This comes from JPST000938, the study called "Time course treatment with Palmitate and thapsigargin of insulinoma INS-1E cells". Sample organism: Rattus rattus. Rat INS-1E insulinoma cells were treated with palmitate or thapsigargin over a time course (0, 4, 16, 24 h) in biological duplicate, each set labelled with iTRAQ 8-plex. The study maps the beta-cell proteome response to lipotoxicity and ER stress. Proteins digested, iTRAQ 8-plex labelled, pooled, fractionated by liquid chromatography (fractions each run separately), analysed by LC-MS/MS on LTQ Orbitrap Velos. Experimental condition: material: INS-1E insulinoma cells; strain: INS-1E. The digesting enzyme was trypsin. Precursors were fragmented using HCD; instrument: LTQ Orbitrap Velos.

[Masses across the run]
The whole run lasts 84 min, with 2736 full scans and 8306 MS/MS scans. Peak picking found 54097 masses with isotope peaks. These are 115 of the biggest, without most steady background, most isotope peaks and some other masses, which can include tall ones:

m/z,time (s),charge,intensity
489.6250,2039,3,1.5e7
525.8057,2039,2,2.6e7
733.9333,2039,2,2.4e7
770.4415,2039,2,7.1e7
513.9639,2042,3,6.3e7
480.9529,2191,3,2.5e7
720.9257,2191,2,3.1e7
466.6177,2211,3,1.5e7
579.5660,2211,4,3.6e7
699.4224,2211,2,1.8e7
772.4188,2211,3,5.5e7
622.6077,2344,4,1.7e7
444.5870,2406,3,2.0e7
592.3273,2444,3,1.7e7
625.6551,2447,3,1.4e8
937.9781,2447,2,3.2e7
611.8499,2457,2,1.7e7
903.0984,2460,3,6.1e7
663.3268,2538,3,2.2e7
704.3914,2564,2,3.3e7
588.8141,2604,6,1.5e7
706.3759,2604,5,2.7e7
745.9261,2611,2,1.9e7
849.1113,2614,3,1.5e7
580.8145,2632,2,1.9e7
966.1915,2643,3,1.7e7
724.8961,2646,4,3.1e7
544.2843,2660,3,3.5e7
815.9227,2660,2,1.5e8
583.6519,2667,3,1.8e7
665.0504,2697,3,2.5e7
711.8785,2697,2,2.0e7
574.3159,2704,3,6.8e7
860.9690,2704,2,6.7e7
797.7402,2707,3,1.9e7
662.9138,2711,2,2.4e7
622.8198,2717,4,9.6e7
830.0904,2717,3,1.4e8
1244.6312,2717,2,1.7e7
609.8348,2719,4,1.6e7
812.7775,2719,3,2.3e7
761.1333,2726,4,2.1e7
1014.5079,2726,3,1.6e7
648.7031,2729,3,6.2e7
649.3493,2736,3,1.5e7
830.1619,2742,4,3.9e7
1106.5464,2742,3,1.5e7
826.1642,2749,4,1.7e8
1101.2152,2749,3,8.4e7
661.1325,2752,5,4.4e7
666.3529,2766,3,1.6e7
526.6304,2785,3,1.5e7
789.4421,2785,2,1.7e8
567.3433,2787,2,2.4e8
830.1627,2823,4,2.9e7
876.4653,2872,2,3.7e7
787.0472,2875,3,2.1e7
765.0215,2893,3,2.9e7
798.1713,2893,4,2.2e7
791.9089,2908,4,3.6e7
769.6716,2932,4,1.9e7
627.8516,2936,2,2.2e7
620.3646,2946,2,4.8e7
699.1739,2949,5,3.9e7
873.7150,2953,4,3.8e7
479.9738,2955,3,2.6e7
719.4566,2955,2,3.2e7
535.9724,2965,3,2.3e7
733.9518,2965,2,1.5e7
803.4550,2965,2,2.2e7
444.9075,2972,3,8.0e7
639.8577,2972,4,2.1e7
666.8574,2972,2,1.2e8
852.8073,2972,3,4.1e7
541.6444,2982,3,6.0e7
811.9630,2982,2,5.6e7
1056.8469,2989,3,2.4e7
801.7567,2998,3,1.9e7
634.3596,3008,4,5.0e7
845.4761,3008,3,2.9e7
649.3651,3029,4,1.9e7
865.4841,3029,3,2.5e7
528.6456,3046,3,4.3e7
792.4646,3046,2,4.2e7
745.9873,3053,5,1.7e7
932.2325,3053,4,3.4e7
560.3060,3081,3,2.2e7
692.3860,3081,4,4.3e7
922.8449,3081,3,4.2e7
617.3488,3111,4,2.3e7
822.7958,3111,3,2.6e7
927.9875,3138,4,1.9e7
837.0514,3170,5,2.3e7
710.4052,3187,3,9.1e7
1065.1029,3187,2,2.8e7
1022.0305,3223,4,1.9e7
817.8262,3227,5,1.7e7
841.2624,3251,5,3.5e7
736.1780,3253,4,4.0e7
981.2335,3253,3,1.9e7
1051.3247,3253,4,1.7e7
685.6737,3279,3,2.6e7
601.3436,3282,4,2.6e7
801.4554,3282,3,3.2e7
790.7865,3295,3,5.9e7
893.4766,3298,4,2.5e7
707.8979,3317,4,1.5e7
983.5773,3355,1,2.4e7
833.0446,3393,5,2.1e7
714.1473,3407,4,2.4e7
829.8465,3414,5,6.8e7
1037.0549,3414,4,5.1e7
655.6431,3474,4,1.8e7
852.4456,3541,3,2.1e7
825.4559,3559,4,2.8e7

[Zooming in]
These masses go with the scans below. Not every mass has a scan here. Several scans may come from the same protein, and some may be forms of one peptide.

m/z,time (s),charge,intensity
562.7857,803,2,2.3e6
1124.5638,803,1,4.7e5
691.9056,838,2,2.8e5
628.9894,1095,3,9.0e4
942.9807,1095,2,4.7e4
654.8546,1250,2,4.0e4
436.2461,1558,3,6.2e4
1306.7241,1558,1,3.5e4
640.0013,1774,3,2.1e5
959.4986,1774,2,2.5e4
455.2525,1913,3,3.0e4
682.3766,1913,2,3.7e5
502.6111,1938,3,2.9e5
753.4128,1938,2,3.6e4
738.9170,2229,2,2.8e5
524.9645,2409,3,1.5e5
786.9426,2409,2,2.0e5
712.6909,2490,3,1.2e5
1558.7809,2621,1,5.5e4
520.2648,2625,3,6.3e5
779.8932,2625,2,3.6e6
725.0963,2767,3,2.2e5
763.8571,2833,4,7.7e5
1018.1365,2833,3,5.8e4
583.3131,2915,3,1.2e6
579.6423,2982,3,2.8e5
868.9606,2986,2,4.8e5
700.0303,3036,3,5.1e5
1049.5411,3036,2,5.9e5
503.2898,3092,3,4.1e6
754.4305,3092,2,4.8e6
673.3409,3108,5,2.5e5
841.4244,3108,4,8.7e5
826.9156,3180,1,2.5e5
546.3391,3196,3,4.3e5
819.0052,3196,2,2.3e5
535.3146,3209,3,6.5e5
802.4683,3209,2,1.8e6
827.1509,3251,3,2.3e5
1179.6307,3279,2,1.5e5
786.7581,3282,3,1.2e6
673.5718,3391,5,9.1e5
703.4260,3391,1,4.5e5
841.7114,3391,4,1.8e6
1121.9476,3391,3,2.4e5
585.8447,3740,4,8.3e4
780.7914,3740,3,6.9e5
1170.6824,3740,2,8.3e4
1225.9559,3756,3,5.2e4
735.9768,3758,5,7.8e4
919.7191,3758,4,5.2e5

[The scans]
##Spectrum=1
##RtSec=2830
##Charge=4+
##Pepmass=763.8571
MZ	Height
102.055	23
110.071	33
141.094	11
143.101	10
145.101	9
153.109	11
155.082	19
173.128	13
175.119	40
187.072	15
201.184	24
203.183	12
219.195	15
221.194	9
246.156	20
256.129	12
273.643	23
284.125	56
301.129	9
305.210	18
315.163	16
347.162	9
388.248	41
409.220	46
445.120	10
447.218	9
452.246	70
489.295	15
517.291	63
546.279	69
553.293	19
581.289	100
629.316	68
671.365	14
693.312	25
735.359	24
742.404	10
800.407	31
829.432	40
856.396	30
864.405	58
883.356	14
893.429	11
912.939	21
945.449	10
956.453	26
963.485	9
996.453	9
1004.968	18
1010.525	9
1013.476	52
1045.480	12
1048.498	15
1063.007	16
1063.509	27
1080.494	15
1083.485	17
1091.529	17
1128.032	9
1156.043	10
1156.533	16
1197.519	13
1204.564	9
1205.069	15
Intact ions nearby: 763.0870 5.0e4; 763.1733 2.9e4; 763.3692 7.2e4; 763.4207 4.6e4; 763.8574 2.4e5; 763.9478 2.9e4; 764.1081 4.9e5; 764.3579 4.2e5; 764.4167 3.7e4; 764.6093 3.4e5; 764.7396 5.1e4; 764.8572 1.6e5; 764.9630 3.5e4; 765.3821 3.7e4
Peptide: (+304.21)-M(+15.99)EPGEVNSLGERYDFDSIM(+15.99)HYAR
Assignment confidence: confident, 99%
Protein: Metalloendopeptidase (Tll1, D3Z8U5, Rattus norvegicus)
Ion assignments: 102.055 (imm(E)), 110.071 (imm(H)), 175.119 (y1), 246.156 (y2), 273.643 (y4++), 284.125 (internal-EPG), 305.210 (whole tag), 315.163 (y5-CH4SO++), 347.162 (y5++), 409.220 (y3), 447.218 (y7++), 452.246 (b1), 517.291 (b2-CH4SO), 546.279 (y4), 553.293 (a2), 581.289 (b2), 629.316 (y5-CH4SO), 671.365 (b4-CH4SO), 693.312 (y5), 735.359 (b4), 742.404 (y6-CH4SO), 800.407 (b5-CH4SO), 829.432 (y7-CH4SO), 864.405 (b5), 893.429 (y7), 963.485 (b6), 1013.476 (y17-CH4SO++), 1045.480 (y17++), 1080.494 (b16++), 1091.529 (y9-CH4SO)

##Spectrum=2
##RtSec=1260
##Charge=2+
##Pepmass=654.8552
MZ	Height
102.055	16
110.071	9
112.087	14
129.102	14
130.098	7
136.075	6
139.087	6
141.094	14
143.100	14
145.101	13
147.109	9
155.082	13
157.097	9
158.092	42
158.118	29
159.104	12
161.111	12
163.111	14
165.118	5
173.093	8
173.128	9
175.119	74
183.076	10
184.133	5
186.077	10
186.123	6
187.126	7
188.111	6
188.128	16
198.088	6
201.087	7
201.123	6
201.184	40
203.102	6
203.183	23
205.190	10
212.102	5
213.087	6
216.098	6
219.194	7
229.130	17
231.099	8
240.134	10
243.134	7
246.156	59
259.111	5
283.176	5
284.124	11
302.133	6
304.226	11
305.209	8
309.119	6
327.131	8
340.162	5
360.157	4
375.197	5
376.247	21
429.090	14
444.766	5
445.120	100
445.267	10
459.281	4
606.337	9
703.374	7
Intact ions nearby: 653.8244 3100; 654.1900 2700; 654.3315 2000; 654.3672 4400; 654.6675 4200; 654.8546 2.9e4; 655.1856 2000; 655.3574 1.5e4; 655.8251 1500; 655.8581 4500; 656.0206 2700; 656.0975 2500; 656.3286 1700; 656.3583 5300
Peptide: (+304.21)-ATEAGSLEAR
Assignment confidence: confident, 99%
Protein: Rho guanine nucleotide exchange factor 2 (Arhgef2, Q5FVC2, Rattus norvegicus)
Ion assignments: 102.055 (imm(E)), 112.087 (imm(R-NH3)), 158.092 (y1-NH3), 175.119 (y1), 198.088 (internal-AGS-H2O), 216.098 (internal-AGS), 229.130 (y2-NH3), 246.156 (y2), 284.124 (internal-TEA-H2O), 302.133 (internal-TEA), 305.209 (whole tag), 375.197 (y3), 376.247 (b1), 459.281 (b2-H2O), 606.337 (b3), 703.374 (y7)

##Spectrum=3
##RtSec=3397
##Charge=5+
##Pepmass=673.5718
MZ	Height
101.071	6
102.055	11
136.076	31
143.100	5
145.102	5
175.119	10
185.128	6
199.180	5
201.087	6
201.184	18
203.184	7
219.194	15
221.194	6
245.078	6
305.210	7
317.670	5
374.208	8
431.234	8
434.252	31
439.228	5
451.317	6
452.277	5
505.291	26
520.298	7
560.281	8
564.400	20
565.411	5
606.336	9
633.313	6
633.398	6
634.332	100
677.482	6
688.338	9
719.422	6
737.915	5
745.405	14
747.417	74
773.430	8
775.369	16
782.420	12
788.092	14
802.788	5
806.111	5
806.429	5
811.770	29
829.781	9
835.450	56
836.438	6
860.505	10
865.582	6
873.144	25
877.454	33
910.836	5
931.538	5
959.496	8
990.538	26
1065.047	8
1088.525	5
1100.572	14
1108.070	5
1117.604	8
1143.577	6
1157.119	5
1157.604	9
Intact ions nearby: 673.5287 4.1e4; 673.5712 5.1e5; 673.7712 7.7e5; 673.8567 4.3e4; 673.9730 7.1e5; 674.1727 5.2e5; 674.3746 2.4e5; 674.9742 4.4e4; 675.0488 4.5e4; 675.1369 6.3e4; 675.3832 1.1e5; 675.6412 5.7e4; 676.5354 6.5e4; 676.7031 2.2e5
Peptide: (+304.21)-EAELLAAQSLVREK(+304.21)EEALSQEQQR
Assignment confidence: confident, 99%
Protein: Huntingtin-interacting protein 1-related protein (Hip1r, Q99PW9, Rattus norvegicus)
Ion assignments: 101.071 (imm(Q)), 102.055 (imm(E)), 175.119 (y1), 185.128 (internal-LA), 201.087 (internal-AE), 305.210 (whole tag), 431.234 (y3), 434.252 (b1), 505.291 (b2), 560.281 (y4), 606.336 (a3), 634.332 (b3), 688.338 (y5), 719.422 (a4), 745.405 (y16+++), 747.417 (b4), 775.369 (y6), 788.092 (y17+++), 811.770 (y18+++), 835.450 (y19+++), 860.505 (b5), 873.144 (y20+++), 910.836 (y21+++), 931.538 (b6), 959.496 (y8), 1088.525 (y9), 1117.604 (y16++)

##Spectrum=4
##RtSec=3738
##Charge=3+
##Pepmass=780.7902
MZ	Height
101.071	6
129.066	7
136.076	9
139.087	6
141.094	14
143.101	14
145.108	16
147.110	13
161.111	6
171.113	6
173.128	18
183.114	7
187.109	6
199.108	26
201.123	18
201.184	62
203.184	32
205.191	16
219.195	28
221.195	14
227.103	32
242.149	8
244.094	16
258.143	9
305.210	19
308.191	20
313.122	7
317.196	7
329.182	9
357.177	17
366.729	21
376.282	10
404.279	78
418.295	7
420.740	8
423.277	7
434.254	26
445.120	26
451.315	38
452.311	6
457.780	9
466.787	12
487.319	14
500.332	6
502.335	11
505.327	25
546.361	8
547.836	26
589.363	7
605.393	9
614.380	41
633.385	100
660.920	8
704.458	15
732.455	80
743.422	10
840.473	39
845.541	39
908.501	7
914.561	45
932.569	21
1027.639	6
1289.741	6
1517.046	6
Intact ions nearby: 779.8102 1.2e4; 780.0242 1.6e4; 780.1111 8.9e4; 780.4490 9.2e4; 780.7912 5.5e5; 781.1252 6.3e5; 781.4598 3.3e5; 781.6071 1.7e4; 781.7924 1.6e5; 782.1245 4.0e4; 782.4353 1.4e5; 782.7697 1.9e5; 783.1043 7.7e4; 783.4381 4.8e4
Peptide: (+304.21)-VTQVLSLGADVLPEYK(+304.21)
Assignment confidence: confident, 99%
Protein: Voltage-gated inwardly rectifying potassium channel KCNH2 (Kcnh2, O08962, Rattus norvegicus) (or a close relative)
Ion assignments: 101.071 (imm(Q)), 129.066 (internal-GA), 136.076 (imm(Y)), 171.113 (internal-LG), 173.128 (internal-LS-CO), 183.114 (internal-LS-H2O), 199.108 (internal-PE-CO), 201.123 (internal-LS), 227.103 (internal-PE), 242.149 (internal-LGA), 244.094 (internal-GAD), 258.143 (internal-SLG), 305.210 (whole tag), 329.182 (internal-TQV), 357.177 (internal-LGAD), 376.282 (a1), 404.279 (b1), 420.740 (y4++), 451.315 (y1), 452.311 (y1 isotope), 487.319 (b2-H2O), 505.327 (b2), 605.393 (a3), 614.380 (y2), 633.385 (b3), 704.458 (a4), 732.455 (b4), 743.422 (y3), 840.473 (y4), 845.541 (b5), 914.561 (b6-H2O), 932.569 (b6), 1027.639 (b7-H2O)

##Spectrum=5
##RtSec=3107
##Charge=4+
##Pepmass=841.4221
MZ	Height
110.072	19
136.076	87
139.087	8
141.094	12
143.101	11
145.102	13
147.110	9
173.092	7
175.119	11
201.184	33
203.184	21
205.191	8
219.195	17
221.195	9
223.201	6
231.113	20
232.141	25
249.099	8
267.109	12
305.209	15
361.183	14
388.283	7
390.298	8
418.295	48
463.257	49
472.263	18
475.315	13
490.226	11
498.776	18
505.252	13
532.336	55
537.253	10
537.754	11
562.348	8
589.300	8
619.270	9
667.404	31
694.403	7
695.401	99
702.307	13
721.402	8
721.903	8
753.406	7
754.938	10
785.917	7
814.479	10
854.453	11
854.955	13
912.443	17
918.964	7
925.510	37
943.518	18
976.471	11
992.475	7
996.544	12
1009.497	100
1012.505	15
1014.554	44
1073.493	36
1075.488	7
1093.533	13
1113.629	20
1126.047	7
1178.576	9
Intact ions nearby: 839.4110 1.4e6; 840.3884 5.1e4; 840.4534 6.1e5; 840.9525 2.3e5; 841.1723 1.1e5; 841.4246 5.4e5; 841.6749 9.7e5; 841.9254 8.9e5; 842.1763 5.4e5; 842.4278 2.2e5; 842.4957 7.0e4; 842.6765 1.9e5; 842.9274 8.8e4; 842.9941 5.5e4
Peptide: (+304.21)-LGGYFTAVYADEHEK(+304.21)PPLM(+15.99)EEEGR
Assignment confidence: confident, 99%
Protein: Zinc finger protein 462 (Zfp462, A0ABK0LIX2, Rattus norvegicus)
Ion assignments: 110.072 (imm(H)), 136.076 (imm(Y)), 173.092 (internal-TA), 175.119 (y1), 232.141 (y2), 249.099 (internal-EH-H2O), 267.109 (internal-EH), 305.209 (whole tag), 361.183 (y3), 390.298 (a1), 418.295 (b1), 475.315 (b2), 490.226 (y4), 505.252 (y9-CH4SO++), 532.336 (b3), 537.253 (y9++), 537.754 (y9++ isotope), 562.348 (internal-EK(+304.21)), 619.270 (y5), 667.404 (a4), 695.401 (b4), 702.307 (y6-CH4SO), 721.402 (y10-CH4SO++), 721.903 (y10-CH4SO++ isotope), 753.406 (y10++), 912.443 (y8-CH4SO), 925.510 (b6-H2O), 943.518 (b6), 996.544 (b7-H2O), 1009.497 (y9-CH4SO), 1014.554 (b7), 1073.493 (y9), 1113.629 (b8)

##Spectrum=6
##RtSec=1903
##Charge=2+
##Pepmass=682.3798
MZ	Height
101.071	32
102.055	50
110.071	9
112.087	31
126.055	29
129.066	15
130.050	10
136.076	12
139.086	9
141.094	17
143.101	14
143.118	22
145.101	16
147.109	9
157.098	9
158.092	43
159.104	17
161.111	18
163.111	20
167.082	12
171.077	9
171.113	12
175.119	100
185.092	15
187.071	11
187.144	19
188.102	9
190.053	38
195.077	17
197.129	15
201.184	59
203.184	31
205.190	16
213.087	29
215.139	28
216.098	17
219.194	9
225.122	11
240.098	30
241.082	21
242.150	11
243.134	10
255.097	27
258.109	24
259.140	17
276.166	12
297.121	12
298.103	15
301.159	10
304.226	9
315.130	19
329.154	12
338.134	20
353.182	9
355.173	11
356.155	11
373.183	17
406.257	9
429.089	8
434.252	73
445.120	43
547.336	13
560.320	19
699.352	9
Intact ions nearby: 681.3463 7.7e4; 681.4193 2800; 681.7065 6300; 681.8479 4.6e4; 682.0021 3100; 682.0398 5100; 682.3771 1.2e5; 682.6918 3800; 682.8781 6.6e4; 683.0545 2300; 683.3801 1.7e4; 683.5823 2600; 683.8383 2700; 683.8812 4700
Peptide: (+304.21)-EIQEGLNTR
Assignment confidence: probable, 90%
Protein: V-type proton ATPase subunit a (Atp6v0a2, Q2I6B1, Rattus norvegicus)
Ion assignments: 101.071 (imm(Q)), 102.055 (imm(E)), 112.087 (imm(R-NH3)), 158.092 (y1-NH3), 175.119 (y1), 259.140 (y2-NH3), 276.166 (y2), 297.121 (internal-QEG-H2O), 315.130 (internal-QEG), 373.183 (y3-NH3), 406.257 (a1), 434.252 (b1), 547.336 (b2), 560.320 (y5)

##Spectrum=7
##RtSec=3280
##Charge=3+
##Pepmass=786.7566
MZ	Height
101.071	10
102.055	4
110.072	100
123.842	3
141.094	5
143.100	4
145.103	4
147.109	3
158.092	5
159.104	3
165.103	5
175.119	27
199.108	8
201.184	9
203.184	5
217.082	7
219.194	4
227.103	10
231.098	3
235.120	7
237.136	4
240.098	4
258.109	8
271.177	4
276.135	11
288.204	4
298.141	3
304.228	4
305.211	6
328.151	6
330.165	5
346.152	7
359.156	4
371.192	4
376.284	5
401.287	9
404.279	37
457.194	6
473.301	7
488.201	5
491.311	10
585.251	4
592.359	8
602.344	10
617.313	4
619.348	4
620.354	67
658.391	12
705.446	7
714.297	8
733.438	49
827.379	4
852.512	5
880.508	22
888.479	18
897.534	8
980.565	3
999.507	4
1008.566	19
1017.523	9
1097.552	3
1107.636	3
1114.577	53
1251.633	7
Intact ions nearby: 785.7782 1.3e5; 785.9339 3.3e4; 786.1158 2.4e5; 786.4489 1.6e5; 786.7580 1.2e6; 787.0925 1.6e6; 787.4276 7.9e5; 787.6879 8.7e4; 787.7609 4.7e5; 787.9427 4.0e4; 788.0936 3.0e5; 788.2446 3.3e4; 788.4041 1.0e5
Peptide: (+304.21)-VSEIFQVHPETEQEILR
Assignment confidence: confident, 99%
Protein: Envoplakin (Evpl, A6HKV2, Rattus norvegicus)
Ion assignments: 101.071 (imm(Q)), 102.055 (imm(E)), 110.072 (imm(H)), 158.092 (y1-NH3), 175.119 (y1), 199.108 (internal-PE-CO), 217.082 (internal-SE), 227.103 (internal-PE), 231.098 (internal-ET), 235.120 (internal-HP), 237.136 (internal-VH), 240.098 (internal-EQ-H2O), 258.109 (internal-EQ), 271.177 (y2-NH3), 276.135 (internal-FQ), 288.204 (y2), 305.211 (whole tag), 328.151 (internal-PET), 330.165 (internal-SEI), 359.156 (internal-TEQ), 371.192 (internal-QEI), 376.284 (a1), 401.287 (y3), 404.279 (b1), 457.194 (internal-PETE), 473.301 (b2-H2O), 488.201 (internal-ETEQ), 491.311 (b2), 585.251 (internal-PETEQ), 592.359 (a3), 602.344 (b3-H2O), 617.313 (y10-H2O++), 620.354 (b3), 658.391 (y5), 705.446 (a4), 714.297 (internal-PETEQE), 733.438 (b4), 852.512 (a5), 880.508 (b5), 888.479 (y7), 980.565 (a6), 999.507 (y8-H2O), 1008.566 (b6), 1017.523 (y8), 1097.552 (y9-NH3), 1107.636 (b7), 1114.577 (y9), 1251.633 (y10)

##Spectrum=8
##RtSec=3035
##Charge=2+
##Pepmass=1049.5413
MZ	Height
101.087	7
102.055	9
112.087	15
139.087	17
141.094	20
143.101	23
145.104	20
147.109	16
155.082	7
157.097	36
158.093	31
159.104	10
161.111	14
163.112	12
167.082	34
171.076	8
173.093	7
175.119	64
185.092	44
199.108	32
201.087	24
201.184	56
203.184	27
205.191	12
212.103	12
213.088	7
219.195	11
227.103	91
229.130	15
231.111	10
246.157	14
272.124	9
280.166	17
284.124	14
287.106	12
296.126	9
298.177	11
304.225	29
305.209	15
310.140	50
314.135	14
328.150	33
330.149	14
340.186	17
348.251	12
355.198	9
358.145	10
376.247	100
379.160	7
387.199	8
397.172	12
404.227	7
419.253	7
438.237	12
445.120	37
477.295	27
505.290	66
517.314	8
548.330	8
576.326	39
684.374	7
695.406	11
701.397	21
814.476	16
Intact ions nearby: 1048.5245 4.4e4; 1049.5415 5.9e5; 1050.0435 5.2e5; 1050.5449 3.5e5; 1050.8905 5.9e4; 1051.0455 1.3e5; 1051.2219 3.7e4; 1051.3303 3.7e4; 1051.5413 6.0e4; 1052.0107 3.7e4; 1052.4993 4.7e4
Peptide: (+304.21)-AEAFM(+15.99)SPETLPSLGTAR
Assignment confidence: confident, 99%
Protein: Retinoic acid induced 1 (Rai1, A0A0G2K4G0, Rattus norvegicus)
Ion assignments: 102.055 (imm(E)), 112.087 (imm(R-NH3)), 158.093 (y1-NH3), 175.119 (y1), 229.130 (y2-NH3), 246.157 (y2), 280.166 (internal-LPS-H2O), 296.126 (internal-SPE-H2O), 298.177 (internal-LPS), 305.209 (whole tag), 310.140 (internal-PET-H2O), 314.135 (internal-SPE), 328.150 (internal-PET), 348.251 (a1), 355.198 (internal-PSLG), 376.247 (b1), 387.199 (y4-NH3), 404.227 (y4), 477.295 (a2), 505.290 (b2), 517.314 (y5), 548.330 (a3), 576.326 (b3), 684.374 (y7-NH3), 701.397 (y7), 814.476 (y8)

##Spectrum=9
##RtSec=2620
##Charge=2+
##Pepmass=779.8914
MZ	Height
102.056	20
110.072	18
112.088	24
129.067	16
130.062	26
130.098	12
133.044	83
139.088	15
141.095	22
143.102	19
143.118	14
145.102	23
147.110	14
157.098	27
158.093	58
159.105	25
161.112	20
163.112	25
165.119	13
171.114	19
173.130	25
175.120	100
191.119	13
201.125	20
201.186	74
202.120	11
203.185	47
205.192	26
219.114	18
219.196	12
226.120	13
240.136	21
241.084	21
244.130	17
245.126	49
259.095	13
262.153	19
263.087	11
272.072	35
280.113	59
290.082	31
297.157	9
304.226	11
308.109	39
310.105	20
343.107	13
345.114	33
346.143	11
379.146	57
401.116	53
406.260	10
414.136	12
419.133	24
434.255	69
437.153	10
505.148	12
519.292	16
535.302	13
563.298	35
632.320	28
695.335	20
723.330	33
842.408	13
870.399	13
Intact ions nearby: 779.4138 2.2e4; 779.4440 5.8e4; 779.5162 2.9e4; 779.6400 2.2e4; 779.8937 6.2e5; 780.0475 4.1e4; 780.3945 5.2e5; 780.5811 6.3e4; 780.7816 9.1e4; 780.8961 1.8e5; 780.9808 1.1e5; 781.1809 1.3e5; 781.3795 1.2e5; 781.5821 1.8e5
Peptide: (+304.21)-EEC(+57.02)FAVGSLSR
Assignment confidence: confident, 99%
Protein: Sec1 family domain containing 2 (Scfd2, Q5U2R9, Rattus norvegicus)
Ion assignments: 102.056 (imm(E)), 112.088 (imm(R-NH3)), 133.044 (imm(C(cam))), 158.093 (y1-NH3), 175.120 (y1), 226.120 (internal-VGS-H2O), 244.130 (internal-VGS), 245.126 (y2-NH3), 262.153 (y2), 379.146 (internal-C(+57.02)FA), 406.260 (a1), 419.133 (internal-EC(+57.02)F-H2O), 434.255 (b1), 437.153 (internal-EC(+57.02)F), 519.292 (y5), 535.302 (a2), 563.298 (b2), 695.335 (a3), 723.330 (b3), 842.408 (a4), 870.399 (b4)

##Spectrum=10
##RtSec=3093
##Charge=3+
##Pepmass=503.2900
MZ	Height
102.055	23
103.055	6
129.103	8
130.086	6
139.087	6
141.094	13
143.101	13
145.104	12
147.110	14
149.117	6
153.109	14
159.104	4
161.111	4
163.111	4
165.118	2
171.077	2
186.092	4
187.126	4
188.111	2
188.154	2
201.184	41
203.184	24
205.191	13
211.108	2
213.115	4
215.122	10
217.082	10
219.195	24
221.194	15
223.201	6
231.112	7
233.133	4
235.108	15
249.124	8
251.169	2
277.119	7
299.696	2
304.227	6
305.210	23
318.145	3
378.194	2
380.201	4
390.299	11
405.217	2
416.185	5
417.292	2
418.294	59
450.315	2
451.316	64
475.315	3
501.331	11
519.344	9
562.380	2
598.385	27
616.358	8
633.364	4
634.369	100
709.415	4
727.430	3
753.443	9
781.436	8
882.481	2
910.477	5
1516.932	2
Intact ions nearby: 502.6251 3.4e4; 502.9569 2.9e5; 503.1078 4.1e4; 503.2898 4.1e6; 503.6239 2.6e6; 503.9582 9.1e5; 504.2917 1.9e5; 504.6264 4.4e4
Peptide: (+304.21)-ITDFEFK(+304.21)
Assignment confidence: confident, 99%
Protein: MOB kinase activator 2 (Mob2, A0ABK0LBN8, Rattus norvegicus)
Ion assignments: 102.055 (imm(E)), 217.082 (internal-TD), 249.124 (internal-FE-CO), 277.119 (internal-FE), 299.696 (y2++), 305.210 (whole tag), 390.299 (a1), 418.294 (b1), 451.316 (y1), 501.331 (b2-H2O), 519.344 (b2), 598.385 (y2), 616.358 (b3-H2O), 634.369 (b3), 709.415 (y3-H2O), 727.430 (y3), 753.443 (a4), 781.436 (b4), 882.481 (a5), 910.477 (b5)

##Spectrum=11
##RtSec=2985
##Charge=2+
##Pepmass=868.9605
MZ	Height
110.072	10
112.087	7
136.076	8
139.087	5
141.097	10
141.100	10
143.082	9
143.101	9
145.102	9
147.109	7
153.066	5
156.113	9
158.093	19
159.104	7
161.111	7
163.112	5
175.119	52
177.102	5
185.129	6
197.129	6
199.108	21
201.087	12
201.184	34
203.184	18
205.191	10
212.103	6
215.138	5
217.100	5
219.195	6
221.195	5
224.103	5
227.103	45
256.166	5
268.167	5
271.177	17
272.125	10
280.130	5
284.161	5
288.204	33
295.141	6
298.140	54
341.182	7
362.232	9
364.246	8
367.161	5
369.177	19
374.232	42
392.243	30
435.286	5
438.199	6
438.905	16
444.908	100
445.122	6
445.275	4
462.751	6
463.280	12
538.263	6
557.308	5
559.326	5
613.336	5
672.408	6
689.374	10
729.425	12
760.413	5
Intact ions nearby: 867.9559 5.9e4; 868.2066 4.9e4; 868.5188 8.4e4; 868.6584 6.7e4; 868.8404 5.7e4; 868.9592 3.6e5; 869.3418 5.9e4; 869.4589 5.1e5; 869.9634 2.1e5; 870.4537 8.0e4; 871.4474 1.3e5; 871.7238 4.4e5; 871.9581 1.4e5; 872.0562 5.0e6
Peptide: (+304.21)-SAPEAASM(+15.99)LAAELR
Assignment confidence: confident, 99%
Protein: Scavenger receptor class F, member 2 (Scarf2, D3ZBQ5, Rattus norvegicus)
Ion assignments: 112.087 (imm(R-NH3)), 158.093 (y1-NH3), 175.119 (y1), 256.166 (internal-LAA), 271.177 (y2-NH3), 272.125 (internal-EAA), 280.130 (internal-APE-H2O), 288.204 (y2), 298.140 (internal-APE), 364.246 (a1), 369.177 (internal-APEA), 392.243 (b1), 435.286 (a2), 445.275 (b2-H2O), 463.280 (b2), 559.326 (y5), 672.408 (y6), 689.374 (b4), 760.413 (b5)

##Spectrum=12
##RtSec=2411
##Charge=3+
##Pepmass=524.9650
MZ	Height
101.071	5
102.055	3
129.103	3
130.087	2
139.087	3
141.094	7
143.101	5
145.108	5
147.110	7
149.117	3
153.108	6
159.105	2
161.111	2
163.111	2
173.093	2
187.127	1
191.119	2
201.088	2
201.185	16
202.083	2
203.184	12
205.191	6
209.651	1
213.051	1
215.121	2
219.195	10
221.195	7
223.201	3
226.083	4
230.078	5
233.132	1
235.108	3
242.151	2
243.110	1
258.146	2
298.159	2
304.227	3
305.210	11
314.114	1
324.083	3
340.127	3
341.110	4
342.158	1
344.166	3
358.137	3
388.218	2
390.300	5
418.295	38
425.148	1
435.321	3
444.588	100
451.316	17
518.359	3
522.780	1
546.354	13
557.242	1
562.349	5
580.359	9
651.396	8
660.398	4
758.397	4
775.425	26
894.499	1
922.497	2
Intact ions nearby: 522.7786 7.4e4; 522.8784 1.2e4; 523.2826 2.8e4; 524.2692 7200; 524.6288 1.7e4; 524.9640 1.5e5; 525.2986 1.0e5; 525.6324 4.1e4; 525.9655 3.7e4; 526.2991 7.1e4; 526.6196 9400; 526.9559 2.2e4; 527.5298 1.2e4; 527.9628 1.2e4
Peptide: (+304.21)-LQNDFAEK(+304.21)
Assignment confidence: confident, 99%
Protein: Homeobox protein cut-like 1 (Cux1, P53565, Rattus norvegicus)
Ion assignments: 101.071 (imm(Q)), 102.055 (imm(E)), 305.210 (whole tag), 358.137 (internal-QND), 390.300 (a1), 418.295 (b1), 451.316 (y1), 518.359 (a2), 546.354 (b2), 562.349 (y2-H2O), 580.359 (y2), 651.396 (y3), 660.398 (b3), 758.397 (b4-NH3), 775.425 (b4), 894.499 (a5), 922.497 (b5)

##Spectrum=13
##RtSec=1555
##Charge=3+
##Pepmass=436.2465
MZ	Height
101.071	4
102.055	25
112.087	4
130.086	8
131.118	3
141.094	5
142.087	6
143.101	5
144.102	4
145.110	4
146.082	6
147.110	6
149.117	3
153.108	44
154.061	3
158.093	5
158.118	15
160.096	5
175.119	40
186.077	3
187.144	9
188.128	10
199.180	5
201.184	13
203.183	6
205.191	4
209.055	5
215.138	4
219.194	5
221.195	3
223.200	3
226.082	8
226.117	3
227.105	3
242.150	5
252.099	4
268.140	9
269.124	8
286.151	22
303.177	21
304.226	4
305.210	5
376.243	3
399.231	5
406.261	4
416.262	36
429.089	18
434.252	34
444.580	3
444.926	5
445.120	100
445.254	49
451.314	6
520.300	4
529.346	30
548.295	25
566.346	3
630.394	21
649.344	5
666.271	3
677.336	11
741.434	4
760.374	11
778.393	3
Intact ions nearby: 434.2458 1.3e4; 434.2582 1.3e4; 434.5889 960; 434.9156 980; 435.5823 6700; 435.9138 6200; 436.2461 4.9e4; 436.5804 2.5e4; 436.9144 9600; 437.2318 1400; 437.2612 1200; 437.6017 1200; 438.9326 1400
Peptide: (+304.21)-ENETLIQR
Assignment confidence: confident, 99%
Protein: Parafibromin (Cdc73, Q4V8C8, Rattus norvegicus)
Ion assignments: 101.071 (imm(Q)), 102.055 (imm(E)), 112.087 (imm(R-NH3)), 158.093 (y1-NH3), 175.119 (y1), 286.151 (y2-NH3), 303.177 (y2), 305.210 (whole tag), 399.231 (y3-NH3), 406.261 (a1), 416.262 (y3), 434.252 (b1), 520.300 (a2), 529.346 (y4), 548.295 (b2), 630.394 (y5), 649.344 (a3), 677.336 (b3), 741.434 (y6-H2O), 760.374 (b4-H2O), 778.393 (b4)

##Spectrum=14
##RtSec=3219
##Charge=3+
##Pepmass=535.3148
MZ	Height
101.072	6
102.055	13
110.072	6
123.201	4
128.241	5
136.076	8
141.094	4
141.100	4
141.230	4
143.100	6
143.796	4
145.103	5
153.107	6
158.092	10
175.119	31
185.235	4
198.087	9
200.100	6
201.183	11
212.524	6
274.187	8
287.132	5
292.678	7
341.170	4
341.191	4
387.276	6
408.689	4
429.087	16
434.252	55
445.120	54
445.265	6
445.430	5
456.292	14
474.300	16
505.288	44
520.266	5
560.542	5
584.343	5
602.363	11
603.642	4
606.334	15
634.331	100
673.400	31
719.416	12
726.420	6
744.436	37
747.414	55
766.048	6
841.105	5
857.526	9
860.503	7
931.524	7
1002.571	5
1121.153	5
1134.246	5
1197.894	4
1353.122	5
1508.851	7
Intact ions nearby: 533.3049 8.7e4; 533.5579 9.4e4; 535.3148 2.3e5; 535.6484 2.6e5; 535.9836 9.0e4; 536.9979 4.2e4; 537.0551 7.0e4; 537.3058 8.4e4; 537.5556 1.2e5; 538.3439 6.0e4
Against scan 3, this peptide measures about 1759.90 Da lighter. The peaks in common include scan 3's b1, b2, b3, b4, b5, b6 and y1.
Peptide: (+304.21)-EAELLAAQSLVR
Assignment confidence: confident, 99%
Protein: Huntingtin-interacting protein 1-related protein (Hip1r, Q99PW9, Rattus norvegicus)
Ion assignments: 101.072 (imm(Q)), 102.055 (imm(E)), 158.092 (y1-NH3), 175.119 (y1), 200.100 (internal-AQ), 274.187 (y2), 287.132 (internal-AQS), 292.678 (y5-H2O++), 387.276 (y3), 434.252 (b1), 456.292 (y4-H2O), 474.300 (y4), 505.288 (b2), 584.343 (y5-H2O), 602.363 (y5), 606.334 (a3), 634.331 (b3), 673.400 (y6), 719.416 (a4), 726.420 (y7-H2O), 744.436 (y7), 747.414 (b4), 857.526 (y8), 860.503 (b5), 931.524 (b6), 1002.571 (b7)

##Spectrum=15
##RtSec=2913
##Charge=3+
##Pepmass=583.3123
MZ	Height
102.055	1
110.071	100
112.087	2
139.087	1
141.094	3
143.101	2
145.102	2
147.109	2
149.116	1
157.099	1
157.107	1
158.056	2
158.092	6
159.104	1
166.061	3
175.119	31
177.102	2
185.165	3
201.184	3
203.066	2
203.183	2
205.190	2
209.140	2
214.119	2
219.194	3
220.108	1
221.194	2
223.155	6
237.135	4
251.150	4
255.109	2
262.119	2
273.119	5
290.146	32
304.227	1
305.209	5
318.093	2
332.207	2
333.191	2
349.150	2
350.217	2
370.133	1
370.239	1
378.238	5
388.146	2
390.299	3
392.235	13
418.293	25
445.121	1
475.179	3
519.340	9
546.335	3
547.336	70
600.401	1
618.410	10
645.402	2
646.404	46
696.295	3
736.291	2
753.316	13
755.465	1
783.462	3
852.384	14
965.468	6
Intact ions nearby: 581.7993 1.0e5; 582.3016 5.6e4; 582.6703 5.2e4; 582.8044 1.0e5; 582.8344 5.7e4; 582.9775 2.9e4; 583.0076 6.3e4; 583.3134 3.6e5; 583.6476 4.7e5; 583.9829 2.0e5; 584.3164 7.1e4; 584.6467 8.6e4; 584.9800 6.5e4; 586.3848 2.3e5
Peptide: (+304.21)-LEVHLVGGFSDDR
Assignment confidence: confident, 99%
Protein: N-terminal asparagine amidase (Ntan1, A0ABK0L785, Rattus norvegicus)
Ion assignments: 102.055 (imm(E)), 110.071 (imm(H)), 112.087 (imm(R-NH3)), 157.099 (internal-VG), 157.107 (y1-H2O), 158.092 (y1-NH3), 175.119 (y1), 203.066 (internal-SD), 209.140 (internal-VH-CO), 214.119 (internal-VGG), 223.155 (internal-HL-CO), 237.135 (internal-VH), 251.150 (internal-HL), 262.119 (internal-GGF), 273.119 (y2-NH3), 290.146 (y2), 305.209 (whole tag), 318.093 (internal-SDD), 349.150 (internal-GGFS), 350.217 (internal-VHL), 388.146 (y3-NH3), 390.299 (a1), 392.235 (b4++), 418.293 (b1), 475.179 (y4-NH3), 519.340 (a2), 547.336 (b2), 618.410 (a3), 646.404 (b3), 696.295 (y6), 736.291 (y7-NH3), 753.316 (y7), 755.465 (a4), 783.462 (b4), 852.384 (y8), 965.468 (y9)

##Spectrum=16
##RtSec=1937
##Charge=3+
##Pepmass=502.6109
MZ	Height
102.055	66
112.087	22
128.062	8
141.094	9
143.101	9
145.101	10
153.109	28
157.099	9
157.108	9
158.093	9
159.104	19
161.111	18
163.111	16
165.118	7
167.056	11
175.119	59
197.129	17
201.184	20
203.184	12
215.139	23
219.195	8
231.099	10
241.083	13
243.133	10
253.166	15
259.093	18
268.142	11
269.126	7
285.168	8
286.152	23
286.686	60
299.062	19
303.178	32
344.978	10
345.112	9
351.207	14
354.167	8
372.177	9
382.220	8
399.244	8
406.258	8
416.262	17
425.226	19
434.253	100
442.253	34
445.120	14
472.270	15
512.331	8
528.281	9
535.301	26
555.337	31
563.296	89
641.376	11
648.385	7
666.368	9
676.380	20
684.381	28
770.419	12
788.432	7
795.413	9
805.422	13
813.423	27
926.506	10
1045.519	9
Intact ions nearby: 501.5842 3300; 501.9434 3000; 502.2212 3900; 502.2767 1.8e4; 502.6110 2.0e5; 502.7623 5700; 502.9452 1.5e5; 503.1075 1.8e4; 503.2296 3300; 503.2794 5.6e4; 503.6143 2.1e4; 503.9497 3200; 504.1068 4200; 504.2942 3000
Peptide: (+304.21)-EELEEIRQR
Assignment confidence: probable, 95%
Protein: RNA-binding protein 25 (Rbm25, A0A8I6GMR5, Rattus norvegicus)
Ion assignments: 102.055 (imm(E)), 112.087 (imm(R-NH3)), 157.108 (y1-H2O), 158.093 (y1-NH3), 175.119 (y1), 215.139 (internal-EL-CO), 231.099 (internal-EE-CO), 241.083 (internal-EE-H2O), 243.133 (internal-EL), 259.093 (internal-EE), 285.168 (y2-H2O), 286.152 (y2-NH3), 286.686 (y4++), 303.178 (y2), 351.207 (y5++), 354.167 (internal-ELE-H2O), 372.177 (internal-ELE), 406.258 (a1), 434.253 (b1), 442.253 (y3-NH3), 472.270 (y7++), 528.281 (y8-NH3++), 535.301 (a2), 555.337 (y4-NH3), 563.296 (b2), 648.385 (a3), 666.368 (b8++), 676.380 (b3), 684.381 (y5-NH3), 805.422 (b4), 813.423 (y6-NH3), 926.506 (y7-NH3)

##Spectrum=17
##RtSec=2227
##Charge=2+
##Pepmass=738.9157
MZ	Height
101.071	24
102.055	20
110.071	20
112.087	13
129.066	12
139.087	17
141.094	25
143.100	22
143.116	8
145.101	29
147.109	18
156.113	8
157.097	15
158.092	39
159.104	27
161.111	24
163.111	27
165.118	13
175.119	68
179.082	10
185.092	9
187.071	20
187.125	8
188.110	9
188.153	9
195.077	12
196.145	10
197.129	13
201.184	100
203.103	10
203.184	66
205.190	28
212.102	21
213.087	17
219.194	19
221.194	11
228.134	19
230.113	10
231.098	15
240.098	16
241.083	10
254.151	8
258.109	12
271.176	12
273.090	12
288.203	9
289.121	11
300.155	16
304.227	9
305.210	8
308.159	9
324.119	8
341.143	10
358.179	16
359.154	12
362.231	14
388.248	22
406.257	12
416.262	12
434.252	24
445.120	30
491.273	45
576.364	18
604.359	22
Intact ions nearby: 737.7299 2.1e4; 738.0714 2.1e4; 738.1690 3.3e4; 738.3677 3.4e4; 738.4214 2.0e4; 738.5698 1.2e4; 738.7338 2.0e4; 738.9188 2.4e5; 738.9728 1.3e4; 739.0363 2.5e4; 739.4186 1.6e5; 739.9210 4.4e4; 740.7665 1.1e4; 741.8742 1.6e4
Peptide: (+304.21)-EGIVQTEQIR
Assignment confidence: confident, 99%
Protein: Parafibromin (Cdc73, Q4V8C8, Rattus norvegicus)
Ion assignments: 101.071 (imm(Q)), 102.055 (imm(E)), 112.087 (imm(R-NH3)), 158.092 (y1-NH3), 175.119 (y1), 271.176 (y2-NH3), 288.203 (y2), 305.210 (whole tag), 341.143 (internal-QTE-H2O), 359.154 (internal-QTE), 406.257 (a1), 416.262 (y3), 434.252 (b1), 491.273 (b2), 576.364 (a3), 604.359 (b3)

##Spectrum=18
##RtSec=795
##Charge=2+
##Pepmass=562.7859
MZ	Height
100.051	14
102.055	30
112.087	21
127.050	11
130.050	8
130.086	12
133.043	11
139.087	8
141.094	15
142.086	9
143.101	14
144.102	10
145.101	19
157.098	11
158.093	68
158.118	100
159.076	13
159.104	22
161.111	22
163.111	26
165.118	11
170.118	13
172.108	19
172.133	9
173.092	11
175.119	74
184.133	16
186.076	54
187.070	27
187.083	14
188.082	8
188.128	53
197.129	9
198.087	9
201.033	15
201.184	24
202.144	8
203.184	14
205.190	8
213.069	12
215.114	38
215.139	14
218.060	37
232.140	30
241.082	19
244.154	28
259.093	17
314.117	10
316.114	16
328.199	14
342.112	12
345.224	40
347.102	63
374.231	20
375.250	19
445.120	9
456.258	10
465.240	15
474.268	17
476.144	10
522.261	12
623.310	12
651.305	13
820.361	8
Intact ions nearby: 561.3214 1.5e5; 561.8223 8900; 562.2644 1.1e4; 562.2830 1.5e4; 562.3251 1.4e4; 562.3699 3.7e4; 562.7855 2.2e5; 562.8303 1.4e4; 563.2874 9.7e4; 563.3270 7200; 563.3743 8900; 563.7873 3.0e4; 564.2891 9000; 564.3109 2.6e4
Peptide: (+304.21)-C(+57.02)GEELGR
Assignment confidence: confident, 99%
Protein: 26S proteasome non-ATPase regulatory subunit 8 (Psmd8, F1LMQ3, Rattus norvegicus)
Ion assignments: 102.055 (imm(E)), 112.087 (imm(R-NH3)), 133.043 (imm(C(cam))), 158.093 (y1-NH3), 175.119 (y1), 215.114 (y2-NH3), 232.140 (y2), 316.114 (internal-GEE), 328.199 (y3-NH3), 345.224 (y3), 456.258 (y4-H2O), 465.240 (b1), 474.268 (y4), 522.261 (b2), 623.310 (a3), 651.305 (b3)

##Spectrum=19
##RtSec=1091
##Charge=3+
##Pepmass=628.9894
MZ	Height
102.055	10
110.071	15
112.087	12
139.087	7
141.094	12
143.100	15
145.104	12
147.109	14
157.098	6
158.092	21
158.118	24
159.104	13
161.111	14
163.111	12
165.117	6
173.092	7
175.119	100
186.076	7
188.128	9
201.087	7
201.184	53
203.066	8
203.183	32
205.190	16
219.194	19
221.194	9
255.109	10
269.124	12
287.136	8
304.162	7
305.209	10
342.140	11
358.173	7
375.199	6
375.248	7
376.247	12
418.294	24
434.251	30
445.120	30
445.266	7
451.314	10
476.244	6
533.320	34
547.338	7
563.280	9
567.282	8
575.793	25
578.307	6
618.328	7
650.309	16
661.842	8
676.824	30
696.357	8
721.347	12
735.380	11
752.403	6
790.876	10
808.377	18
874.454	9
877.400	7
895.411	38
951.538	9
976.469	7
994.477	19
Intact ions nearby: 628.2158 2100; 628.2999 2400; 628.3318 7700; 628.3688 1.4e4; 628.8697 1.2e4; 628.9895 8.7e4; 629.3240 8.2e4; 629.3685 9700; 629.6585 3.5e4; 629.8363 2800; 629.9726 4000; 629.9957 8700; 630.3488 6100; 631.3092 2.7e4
Peptide: (+304.21)-LDSDRVSSASSTAER
Assignment confidence: confident, 99%
Protein: Afadin (Afdn, O35889, Rattus norvegicus)
Ion assignments: 102.055 (imm(E)), 112.087 (imm(R-NH3)), 158.092 (y1-NH3), 173.092 (internal-TA), 175.119 (y1), 201.087 (internal-AE), 203.066 (internal-DS), 287.136 (y2-NH3), 304.162 (y2), 305.209 (whole tag), 358.173 (y3-NH3), 375.199 (y3), 418.294 (b1), 476.244 (y4), 533.320 (b2), 563.280 (y5), 567.282 (y11-NH3++), 575.793 (y11++), 618.328 (b9++), 650.309 (y6), 661.842 (b10++), 676.824 (y13++), 696.357 (b11-H2O++), 721.347 (y7), 735.380 (b4), 808.377 (y8), 874.454 (b5-NH3), 877.400 (y9-H2O), 895.411 (y9), 976.469 (y10-H2O), 994.477 (y10)

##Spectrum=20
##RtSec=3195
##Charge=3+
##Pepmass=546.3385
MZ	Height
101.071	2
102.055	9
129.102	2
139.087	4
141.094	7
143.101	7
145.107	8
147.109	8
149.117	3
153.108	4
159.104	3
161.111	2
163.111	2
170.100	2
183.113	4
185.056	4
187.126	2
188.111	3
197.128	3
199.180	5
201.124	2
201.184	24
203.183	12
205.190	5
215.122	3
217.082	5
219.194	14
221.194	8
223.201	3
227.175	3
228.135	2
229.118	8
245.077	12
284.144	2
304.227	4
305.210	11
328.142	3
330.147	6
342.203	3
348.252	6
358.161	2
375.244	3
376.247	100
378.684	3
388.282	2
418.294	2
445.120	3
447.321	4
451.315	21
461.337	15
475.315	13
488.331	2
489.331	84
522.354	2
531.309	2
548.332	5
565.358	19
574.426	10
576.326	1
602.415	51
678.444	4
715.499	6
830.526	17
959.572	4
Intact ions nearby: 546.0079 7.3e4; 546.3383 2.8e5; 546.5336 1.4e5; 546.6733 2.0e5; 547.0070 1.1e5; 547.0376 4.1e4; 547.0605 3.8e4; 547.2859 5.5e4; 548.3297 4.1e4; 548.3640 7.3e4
Peptide: (+304.21)-ALLIDELNK(+304.21)
Assignment confidence: confident, 99%
Protein: Anillin, actin binding protein (Anln, A0A8I6AE50, Rattus norvegicus)
Ion assignments: 102.055 (imm(E)), 199.180 (internal-LL-CO), 201.124 (internal-ID-CO), 217.082 (internal-DE-CO), 227.175 (internal-LL), 228.135 (internal-LN), 229.118 (internal-ID), 245.077 (internal-DE), 305.210 (whole tag), 342.203 (internal-LID), 348.252 (a1), 358.161 (internal-IDE), 376.247 (b1), 451.315 (y1), 461.337 (a2), 489.331 (b2), 548.332 (y2-NH3), 565.358 (y2), 574.426 (a3), 602.415 (b3), 678.444 (y3), 715.499 (b4), 830.526 (b5), 959.572 (b6)

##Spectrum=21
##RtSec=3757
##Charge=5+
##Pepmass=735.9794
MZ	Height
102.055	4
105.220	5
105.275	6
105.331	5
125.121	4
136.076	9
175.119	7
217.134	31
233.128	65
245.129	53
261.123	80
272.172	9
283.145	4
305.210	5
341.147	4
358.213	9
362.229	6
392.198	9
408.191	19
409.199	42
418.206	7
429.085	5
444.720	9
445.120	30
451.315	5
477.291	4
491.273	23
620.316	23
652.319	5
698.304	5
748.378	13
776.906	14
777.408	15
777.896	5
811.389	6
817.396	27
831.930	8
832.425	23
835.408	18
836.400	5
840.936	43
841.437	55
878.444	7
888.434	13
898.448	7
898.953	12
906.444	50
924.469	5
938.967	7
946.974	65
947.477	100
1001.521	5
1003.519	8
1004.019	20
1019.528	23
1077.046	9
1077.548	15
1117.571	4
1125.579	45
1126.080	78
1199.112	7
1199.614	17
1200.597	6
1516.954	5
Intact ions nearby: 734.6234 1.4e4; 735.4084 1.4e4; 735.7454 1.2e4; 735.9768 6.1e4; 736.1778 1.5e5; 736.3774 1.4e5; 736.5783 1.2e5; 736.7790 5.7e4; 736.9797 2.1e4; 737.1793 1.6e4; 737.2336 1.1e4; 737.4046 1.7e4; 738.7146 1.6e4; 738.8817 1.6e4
Peptide: (+304.21)-GEEQSAIPYFPFIPDQPFRVEILC(+57.02)EHPR
Assignment confidence: confident, 99%
Protein: Galectin (Lgalsl, B4F7A3, Rattus norvegicus)
Ion assignments: 102.055 (imm(E)), 136.076 (imm(Y)), 175.119 (y1), 217.134 (internal-FP-CO), 245.129 (internal-FP), 261.123 (y4-NH3++), 272.172 (y2), 305.210 (whole tag), 341.147 (y5-NH3++), 358.213 (internal-PFI), 362.229 (b1), 392.198 (y3-NH3), 408.191 (internal-PYF), 491.273 (b2), 620.316 (b3), 652.319 (internal-PYFPF), 698.304 (y5), 748.378 (b4), 776.906 (y12++), 777.408 (y12++ isotope), 811.389 (y6), 817.396 (b5-H2O), 831.930 (y13-H2O++), 832.425 (y13-NH3++), 835.408 (b5), 836.400 (b5 isotope), 840.936 (y13++), 841.437 (y13++ isotope), 878.444 (a6), 888.434 (b6-H2O), 898.448 (y14++), 898.953 (y14++ isotope), 906.444 (b6), 924.469 (y7), 946.974 (y15++), 947.477 (y15++ isotope), 1001.521 (b7-H2O), 1003.519 (y16++), 1019.528 (b7), 1077.046 (y17++), 1077.548 (y17++ isotope), 1125.579 (y18++), 1126.080 (y18++ isotope), 1199.112 (y19++), 1199.614 (y19++ isotope)

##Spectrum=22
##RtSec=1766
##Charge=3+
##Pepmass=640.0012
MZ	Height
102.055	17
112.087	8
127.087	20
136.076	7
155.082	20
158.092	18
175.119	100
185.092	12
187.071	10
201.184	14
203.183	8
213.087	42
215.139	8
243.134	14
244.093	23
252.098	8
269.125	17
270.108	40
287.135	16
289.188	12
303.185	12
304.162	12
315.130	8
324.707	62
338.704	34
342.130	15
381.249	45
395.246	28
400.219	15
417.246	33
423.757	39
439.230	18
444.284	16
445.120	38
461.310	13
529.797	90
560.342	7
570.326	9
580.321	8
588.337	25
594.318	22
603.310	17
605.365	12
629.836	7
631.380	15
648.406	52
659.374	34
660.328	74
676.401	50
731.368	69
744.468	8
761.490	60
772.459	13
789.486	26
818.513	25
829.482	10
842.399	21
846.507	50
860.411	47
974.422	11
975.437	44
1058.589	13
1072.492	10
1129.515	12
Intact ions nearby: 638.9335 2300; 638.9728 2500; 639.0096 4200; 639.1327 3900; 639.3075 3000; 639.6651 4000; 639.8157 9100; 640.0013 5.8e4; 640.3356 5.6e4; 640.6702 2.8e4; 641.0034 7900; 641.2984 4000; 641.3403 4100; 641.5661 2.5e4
Peptide: (+304.21)-RGSALGPDEAGGELER
Assignment confidence: confident, 99%
Protein: RCG54528 (rCG_54528, A6JB13, Rattus norvegicus)
Ion assignments: 102.055 (imm(E)), 112.087 (imm(R-NH3)), 127.087 (internal-GP-CO), 155.082 (internal-GP), 158.092 (y1-NH3), 175.119 (y1), 185.092 (internal-PD-CO), 187.071 (internal-GE), 213.087 (internal-PD), 215.139 (internal-EL-CO), 243.134 (internal-EL), 244.093 (internal-GGE), 270.108 (internal-GPD), 287.135 (y2-NH3), 303.185 (b3++), 304.162 (y2), 315.130 (internal-EAGG), 338.704 (b4++), 342.130 (internal-PDE), 395.246 (b5++), 400.219 (y3-NH3), 417.246 (y3), 423.757 (b6++), 461.310 (b1), 529.797 (b8++), 588.337 (b3-NH3), 594.318 (b9++), 603.310 (y5), 605.365 (b3), 629.836 (b10++), 648.406 (a4), 659.374 (b4-NH3), 660.328 (y6), 676.401 (b4), 731.368 (y7), 761.490 (a5), 772.459 (b5-NH3), 789.486 (b5), 818.513 (a6), 829.482 (b6-NH3), 842.399 (y8-H2O), 846.507 (b6), 860.411 (y8), 975.437 (y9), 1058.589 (b8), 1072.492 (y10), 1129.515 (y11)

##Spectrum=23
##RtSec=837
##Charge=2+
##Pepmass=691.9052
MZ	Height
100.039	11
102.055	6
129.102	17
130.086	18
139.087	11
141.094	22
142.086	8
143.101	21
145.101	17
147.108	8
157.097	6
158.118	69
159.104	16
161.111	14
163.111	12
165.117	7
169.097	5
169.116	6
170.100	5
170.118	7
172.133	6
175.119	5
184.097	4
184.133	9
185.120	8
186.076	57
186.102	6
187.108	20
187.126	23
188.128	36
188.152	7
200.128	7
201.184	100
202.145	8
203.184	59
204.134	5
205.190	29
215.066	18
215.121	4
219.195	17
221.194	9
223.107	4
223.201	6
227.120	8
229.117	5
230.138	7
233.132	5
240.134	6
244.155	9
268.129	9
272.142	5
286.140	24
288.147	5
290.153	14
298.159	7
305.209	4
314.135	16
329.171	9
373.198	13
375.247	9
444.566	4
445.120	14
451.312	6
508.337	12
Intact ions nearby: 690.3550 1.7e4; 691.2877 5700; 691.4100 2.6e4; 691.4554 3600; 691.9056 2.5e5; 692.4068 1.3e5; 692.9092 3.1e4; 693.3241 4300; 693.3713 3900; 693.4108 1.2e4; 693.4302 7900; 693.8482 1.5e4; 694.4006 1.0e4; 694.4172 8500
Peptide: (+42.01)-GDVEK(+304.21)GK(+304.21)
Assignment confidence: likely, 80%
Competing matches: another sequence or form (unlikely, 20%)
Protein: Cytochrome c, somatic (Cycs, P62898, Rattus norvegicus), if the peptide is right
Ion assignments: 100.039 (b1), 102.055 (imm(E)), 215.066 (b2), 286.140 (a3), 305.209 (whole tag), 314.135 (b3), 451.312 (y1), 508.337 (y2)

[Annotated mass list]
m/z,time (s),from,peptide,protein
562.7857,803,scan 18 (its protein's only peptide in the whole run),(+304.21)-C(+57.02)GEELGR,Psmd8 (rests on one peptide)
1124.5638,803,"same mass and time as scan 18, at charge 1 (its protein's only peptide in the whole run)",(+304.21)-C(+57.02)GEELGR,Psmd8 (rests on one peptide)
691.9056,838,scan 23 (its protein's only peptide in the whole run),(+42.01)-GDVEK(+304.21)GK(+304.21) (uncertain),"Cycs, if the peptide is right (rests on one peptide)"
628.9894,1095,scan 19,(+304.21)-LDSDRVSSASSTAER,Afdn
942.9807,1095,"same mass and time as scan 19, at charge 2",(+304.21)-LDSDRVSSASSTAER,Afdn
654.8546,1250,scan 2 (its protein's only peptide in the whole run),(+304.21)-ATEAGSLEAR,Arhgef2 (rests on one peptide)
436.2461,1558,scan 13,(+304.21)-ENETLIQR,Cdc73
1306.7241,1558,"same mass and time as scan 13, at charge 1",(+304.21)-ENETLIQR,Cdc73
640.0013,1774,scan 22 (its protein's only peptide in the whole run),(+304.21)-RGSALGPDEAGGELER,RCG54528 (A6JB13) (rests on one peptide)
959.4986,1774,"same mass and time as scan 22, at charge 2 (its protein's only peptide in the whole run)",(+304.21)-RGSALGPDEAGGELER,RCG54528 (A6JB13) (rests on one peptide)
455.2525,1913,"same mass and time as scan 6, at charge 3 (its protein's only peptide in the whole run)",(+304.21)-EIQEGLNTR,Atp6v0a2 (rests on one peptide)
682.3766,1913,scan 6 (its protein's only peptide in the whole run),(+304.21)-EIQEGLNTR,Atp6v0a2 (rests on one peptide)
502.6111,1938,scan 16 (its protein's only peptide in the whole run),(+304.21)-EELEEIRQR,Rbm25 (rests on one peptide)
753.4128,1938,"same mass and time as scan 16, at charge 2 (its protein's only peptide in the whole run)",(+304.21)-EELEEIRQR,Rbm25 (rests on one peptide)
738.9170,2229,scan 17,(+304.21)-EGIVQTEQIR,Cdc73
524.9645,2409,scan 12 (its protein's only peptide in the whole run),(+304.21)-LQNDFAEK(+304.21),Cux1 (rests on one peptide)
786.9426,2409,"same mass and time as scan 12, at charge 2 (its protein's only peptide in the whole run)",(+304.21)-LQNDFAEK(+304.21),Cux1 (rests on one peptide)
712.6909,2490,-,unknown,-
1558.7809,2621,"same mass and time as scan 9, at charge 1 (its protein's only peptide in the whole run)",(+304.21)-EEC(+57.02)FAVGSLSR,Scfd2 (rests on one peptide)
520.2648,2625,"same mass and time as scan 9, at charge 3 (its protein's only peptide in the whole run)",(+304.21)-EEC(+57.02)FAVGSLSR,Scfd2 (rests on one peptide)
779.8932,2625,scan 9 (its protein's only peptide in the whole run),(+304.21)-EEC(+57.02)FAVGSLSR,Scfd2 (rests on one peptide)
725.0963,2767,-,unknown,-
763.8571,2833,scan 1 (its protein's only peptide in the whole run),(+304.21)-M(+15.99)EPGEVNSLGERYDFDSIM(+15.99)HYAR,Tll1 (rests on one peptide)
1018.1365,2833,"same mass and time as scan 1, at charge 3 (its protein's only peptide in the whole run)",(+304.21)-M(+15.99)EPGEVNSLGERYDFDSIM(+15.99)HYAR,Tll1 (rests on one peptide)
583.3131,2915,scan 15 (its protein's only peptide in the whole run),(+304.21)-LEVHLVGGFSDDR,Ntan1 (rests on one peptide)
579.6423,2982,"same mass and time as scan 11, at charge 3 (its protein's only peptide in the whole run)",(+304.21)-SAPEAASM(+15.99)LAAELR,Scarf2 (rests on one peptide)
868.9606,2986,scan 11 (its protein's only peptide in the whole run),(+304.21)-SAPEAASM(+15.99)LAAELR,Scarf2 (rests on one peptide)
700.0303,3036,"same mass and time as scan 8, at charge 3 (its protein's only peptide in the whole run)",(+304.21)-AEAFM(+15.99)SPETLPSLGTAR,Rai1 (rests on one peptide)
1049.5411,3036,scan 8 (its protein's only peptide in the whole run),(+304.21)-AEAFM(+15.99)SPETLPSLGTAR,Rai1 (rests on one peptide)
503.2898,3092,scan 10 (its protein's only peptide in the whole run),(+304.21)-ITDFEFK(+304.21),Mob2 (rests on one peptide)
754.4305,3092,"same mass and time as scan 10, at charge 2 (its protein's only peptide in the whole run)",(+304.21)-ITDFEFK(+304.21),Mob2 (rests on one peptide)
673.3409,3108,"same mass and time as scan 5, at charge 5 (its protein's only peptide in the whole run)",(+304.21)-LGGYFTAVYADEHEK(+304.21)PPLM(+15.99)EEEGR,Zfp462 (rests on one peptide)
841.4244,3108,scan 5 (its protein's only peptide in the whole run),(+304.21)-LGGYFTAVYADEHEK(+304.21)PPLM(+15.99)EEEGR,Zfp462 (rests on one peptide)
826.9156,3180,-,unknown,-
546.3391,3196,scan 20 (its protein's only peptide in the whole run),(+304.21)-ALLIDELNK(+304.21),Anln (rests on one peptide)
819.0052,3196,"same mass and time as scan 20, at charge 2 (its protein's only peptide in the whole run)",(+304.21)-ALLIDELNK(+304.21),Anln (rests on one peptide)
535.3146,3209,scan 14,(+304.21)-EAELLAAQSLVR,Hip1r
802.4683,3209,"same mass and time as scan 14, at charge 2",(+304.21)-EAELLAAQSLVR,Hip1r
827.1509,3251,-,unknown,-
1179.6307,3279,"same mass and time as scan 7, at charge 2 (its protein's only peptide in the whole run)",(+304.21)-VSEIFQVHPETEQEILR,Evpl (rests on one peptide)
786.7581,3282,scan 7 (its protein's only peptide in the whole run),(+304.21)-VSEIFQVHPETEQEILR,Evpl (rests on one peptide)
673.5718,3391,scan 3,(+304.21)-EAELLAAQSLVREK(+304.21)EEALSQEQQR,Hip1r
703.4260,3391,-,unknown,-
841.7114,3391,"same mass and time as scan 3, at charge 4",(+304.21)-EAELLAAQSLVREK(+304.21)EEALSQEQQR,Hip1r
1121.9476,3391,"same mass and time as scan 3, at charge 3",(+304.21)-EAELLAAQSLVREK(+304.21)EEALSQEQQR,Hip1r
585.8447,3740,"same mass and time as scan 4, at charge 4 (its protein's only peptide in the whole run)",(+304.21)-VTQVLSLGADVLPEYK(+304.21),Kcnh2 (or a close relative) (rests on one peptide)
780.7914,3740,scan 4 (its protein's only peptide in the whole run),(+304.21)-VTQVLSLGADVLPEYK(+304.21),Kcnh2 (or a close relative) (rests on one peptide)
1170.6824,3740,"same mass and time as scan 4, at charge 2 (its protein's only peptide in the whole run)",(+304.21)-VTQVLSLGADVLPEYK(+304.21),Kcnh2 (or a close relative) (rests on one peptide)
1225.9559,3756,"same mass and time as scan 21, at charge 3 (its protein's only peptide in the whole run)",(+304.21)-GEEQSAIPYFPFIPDQPFRVEILC(+57.02)EHPR,Lgalsl (rests on one peptide)
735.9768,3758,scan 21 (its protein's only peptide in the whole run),(+304.21)-GEEQSAIPYFPFIPDQPFRVEILC(+57.02)EHPR,Lgalsl (rests on one peptide)
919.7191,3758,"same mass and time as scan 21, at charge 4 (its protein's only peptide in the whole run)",(+304.21)-GEEQSAIPYFPFIPDQPFRVEILC(+57.02)EHPR,Lgalsl (rests on one peptide)

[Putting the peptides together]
- Scans 3 and 14: 2 peptides of Huntingtin-interacting protein 1-related protein (Hip1r, Q99PW9, Rattus norvegicus). These scans cover residues 579-602 of its 1079 residues.
- Scans 13 and 17: 2 peptides of Parafibromin (Cdc73, Q4V8C8, Rattus norvegicus). These scans cover residues 162-171 and 400-407 of its 531 residues.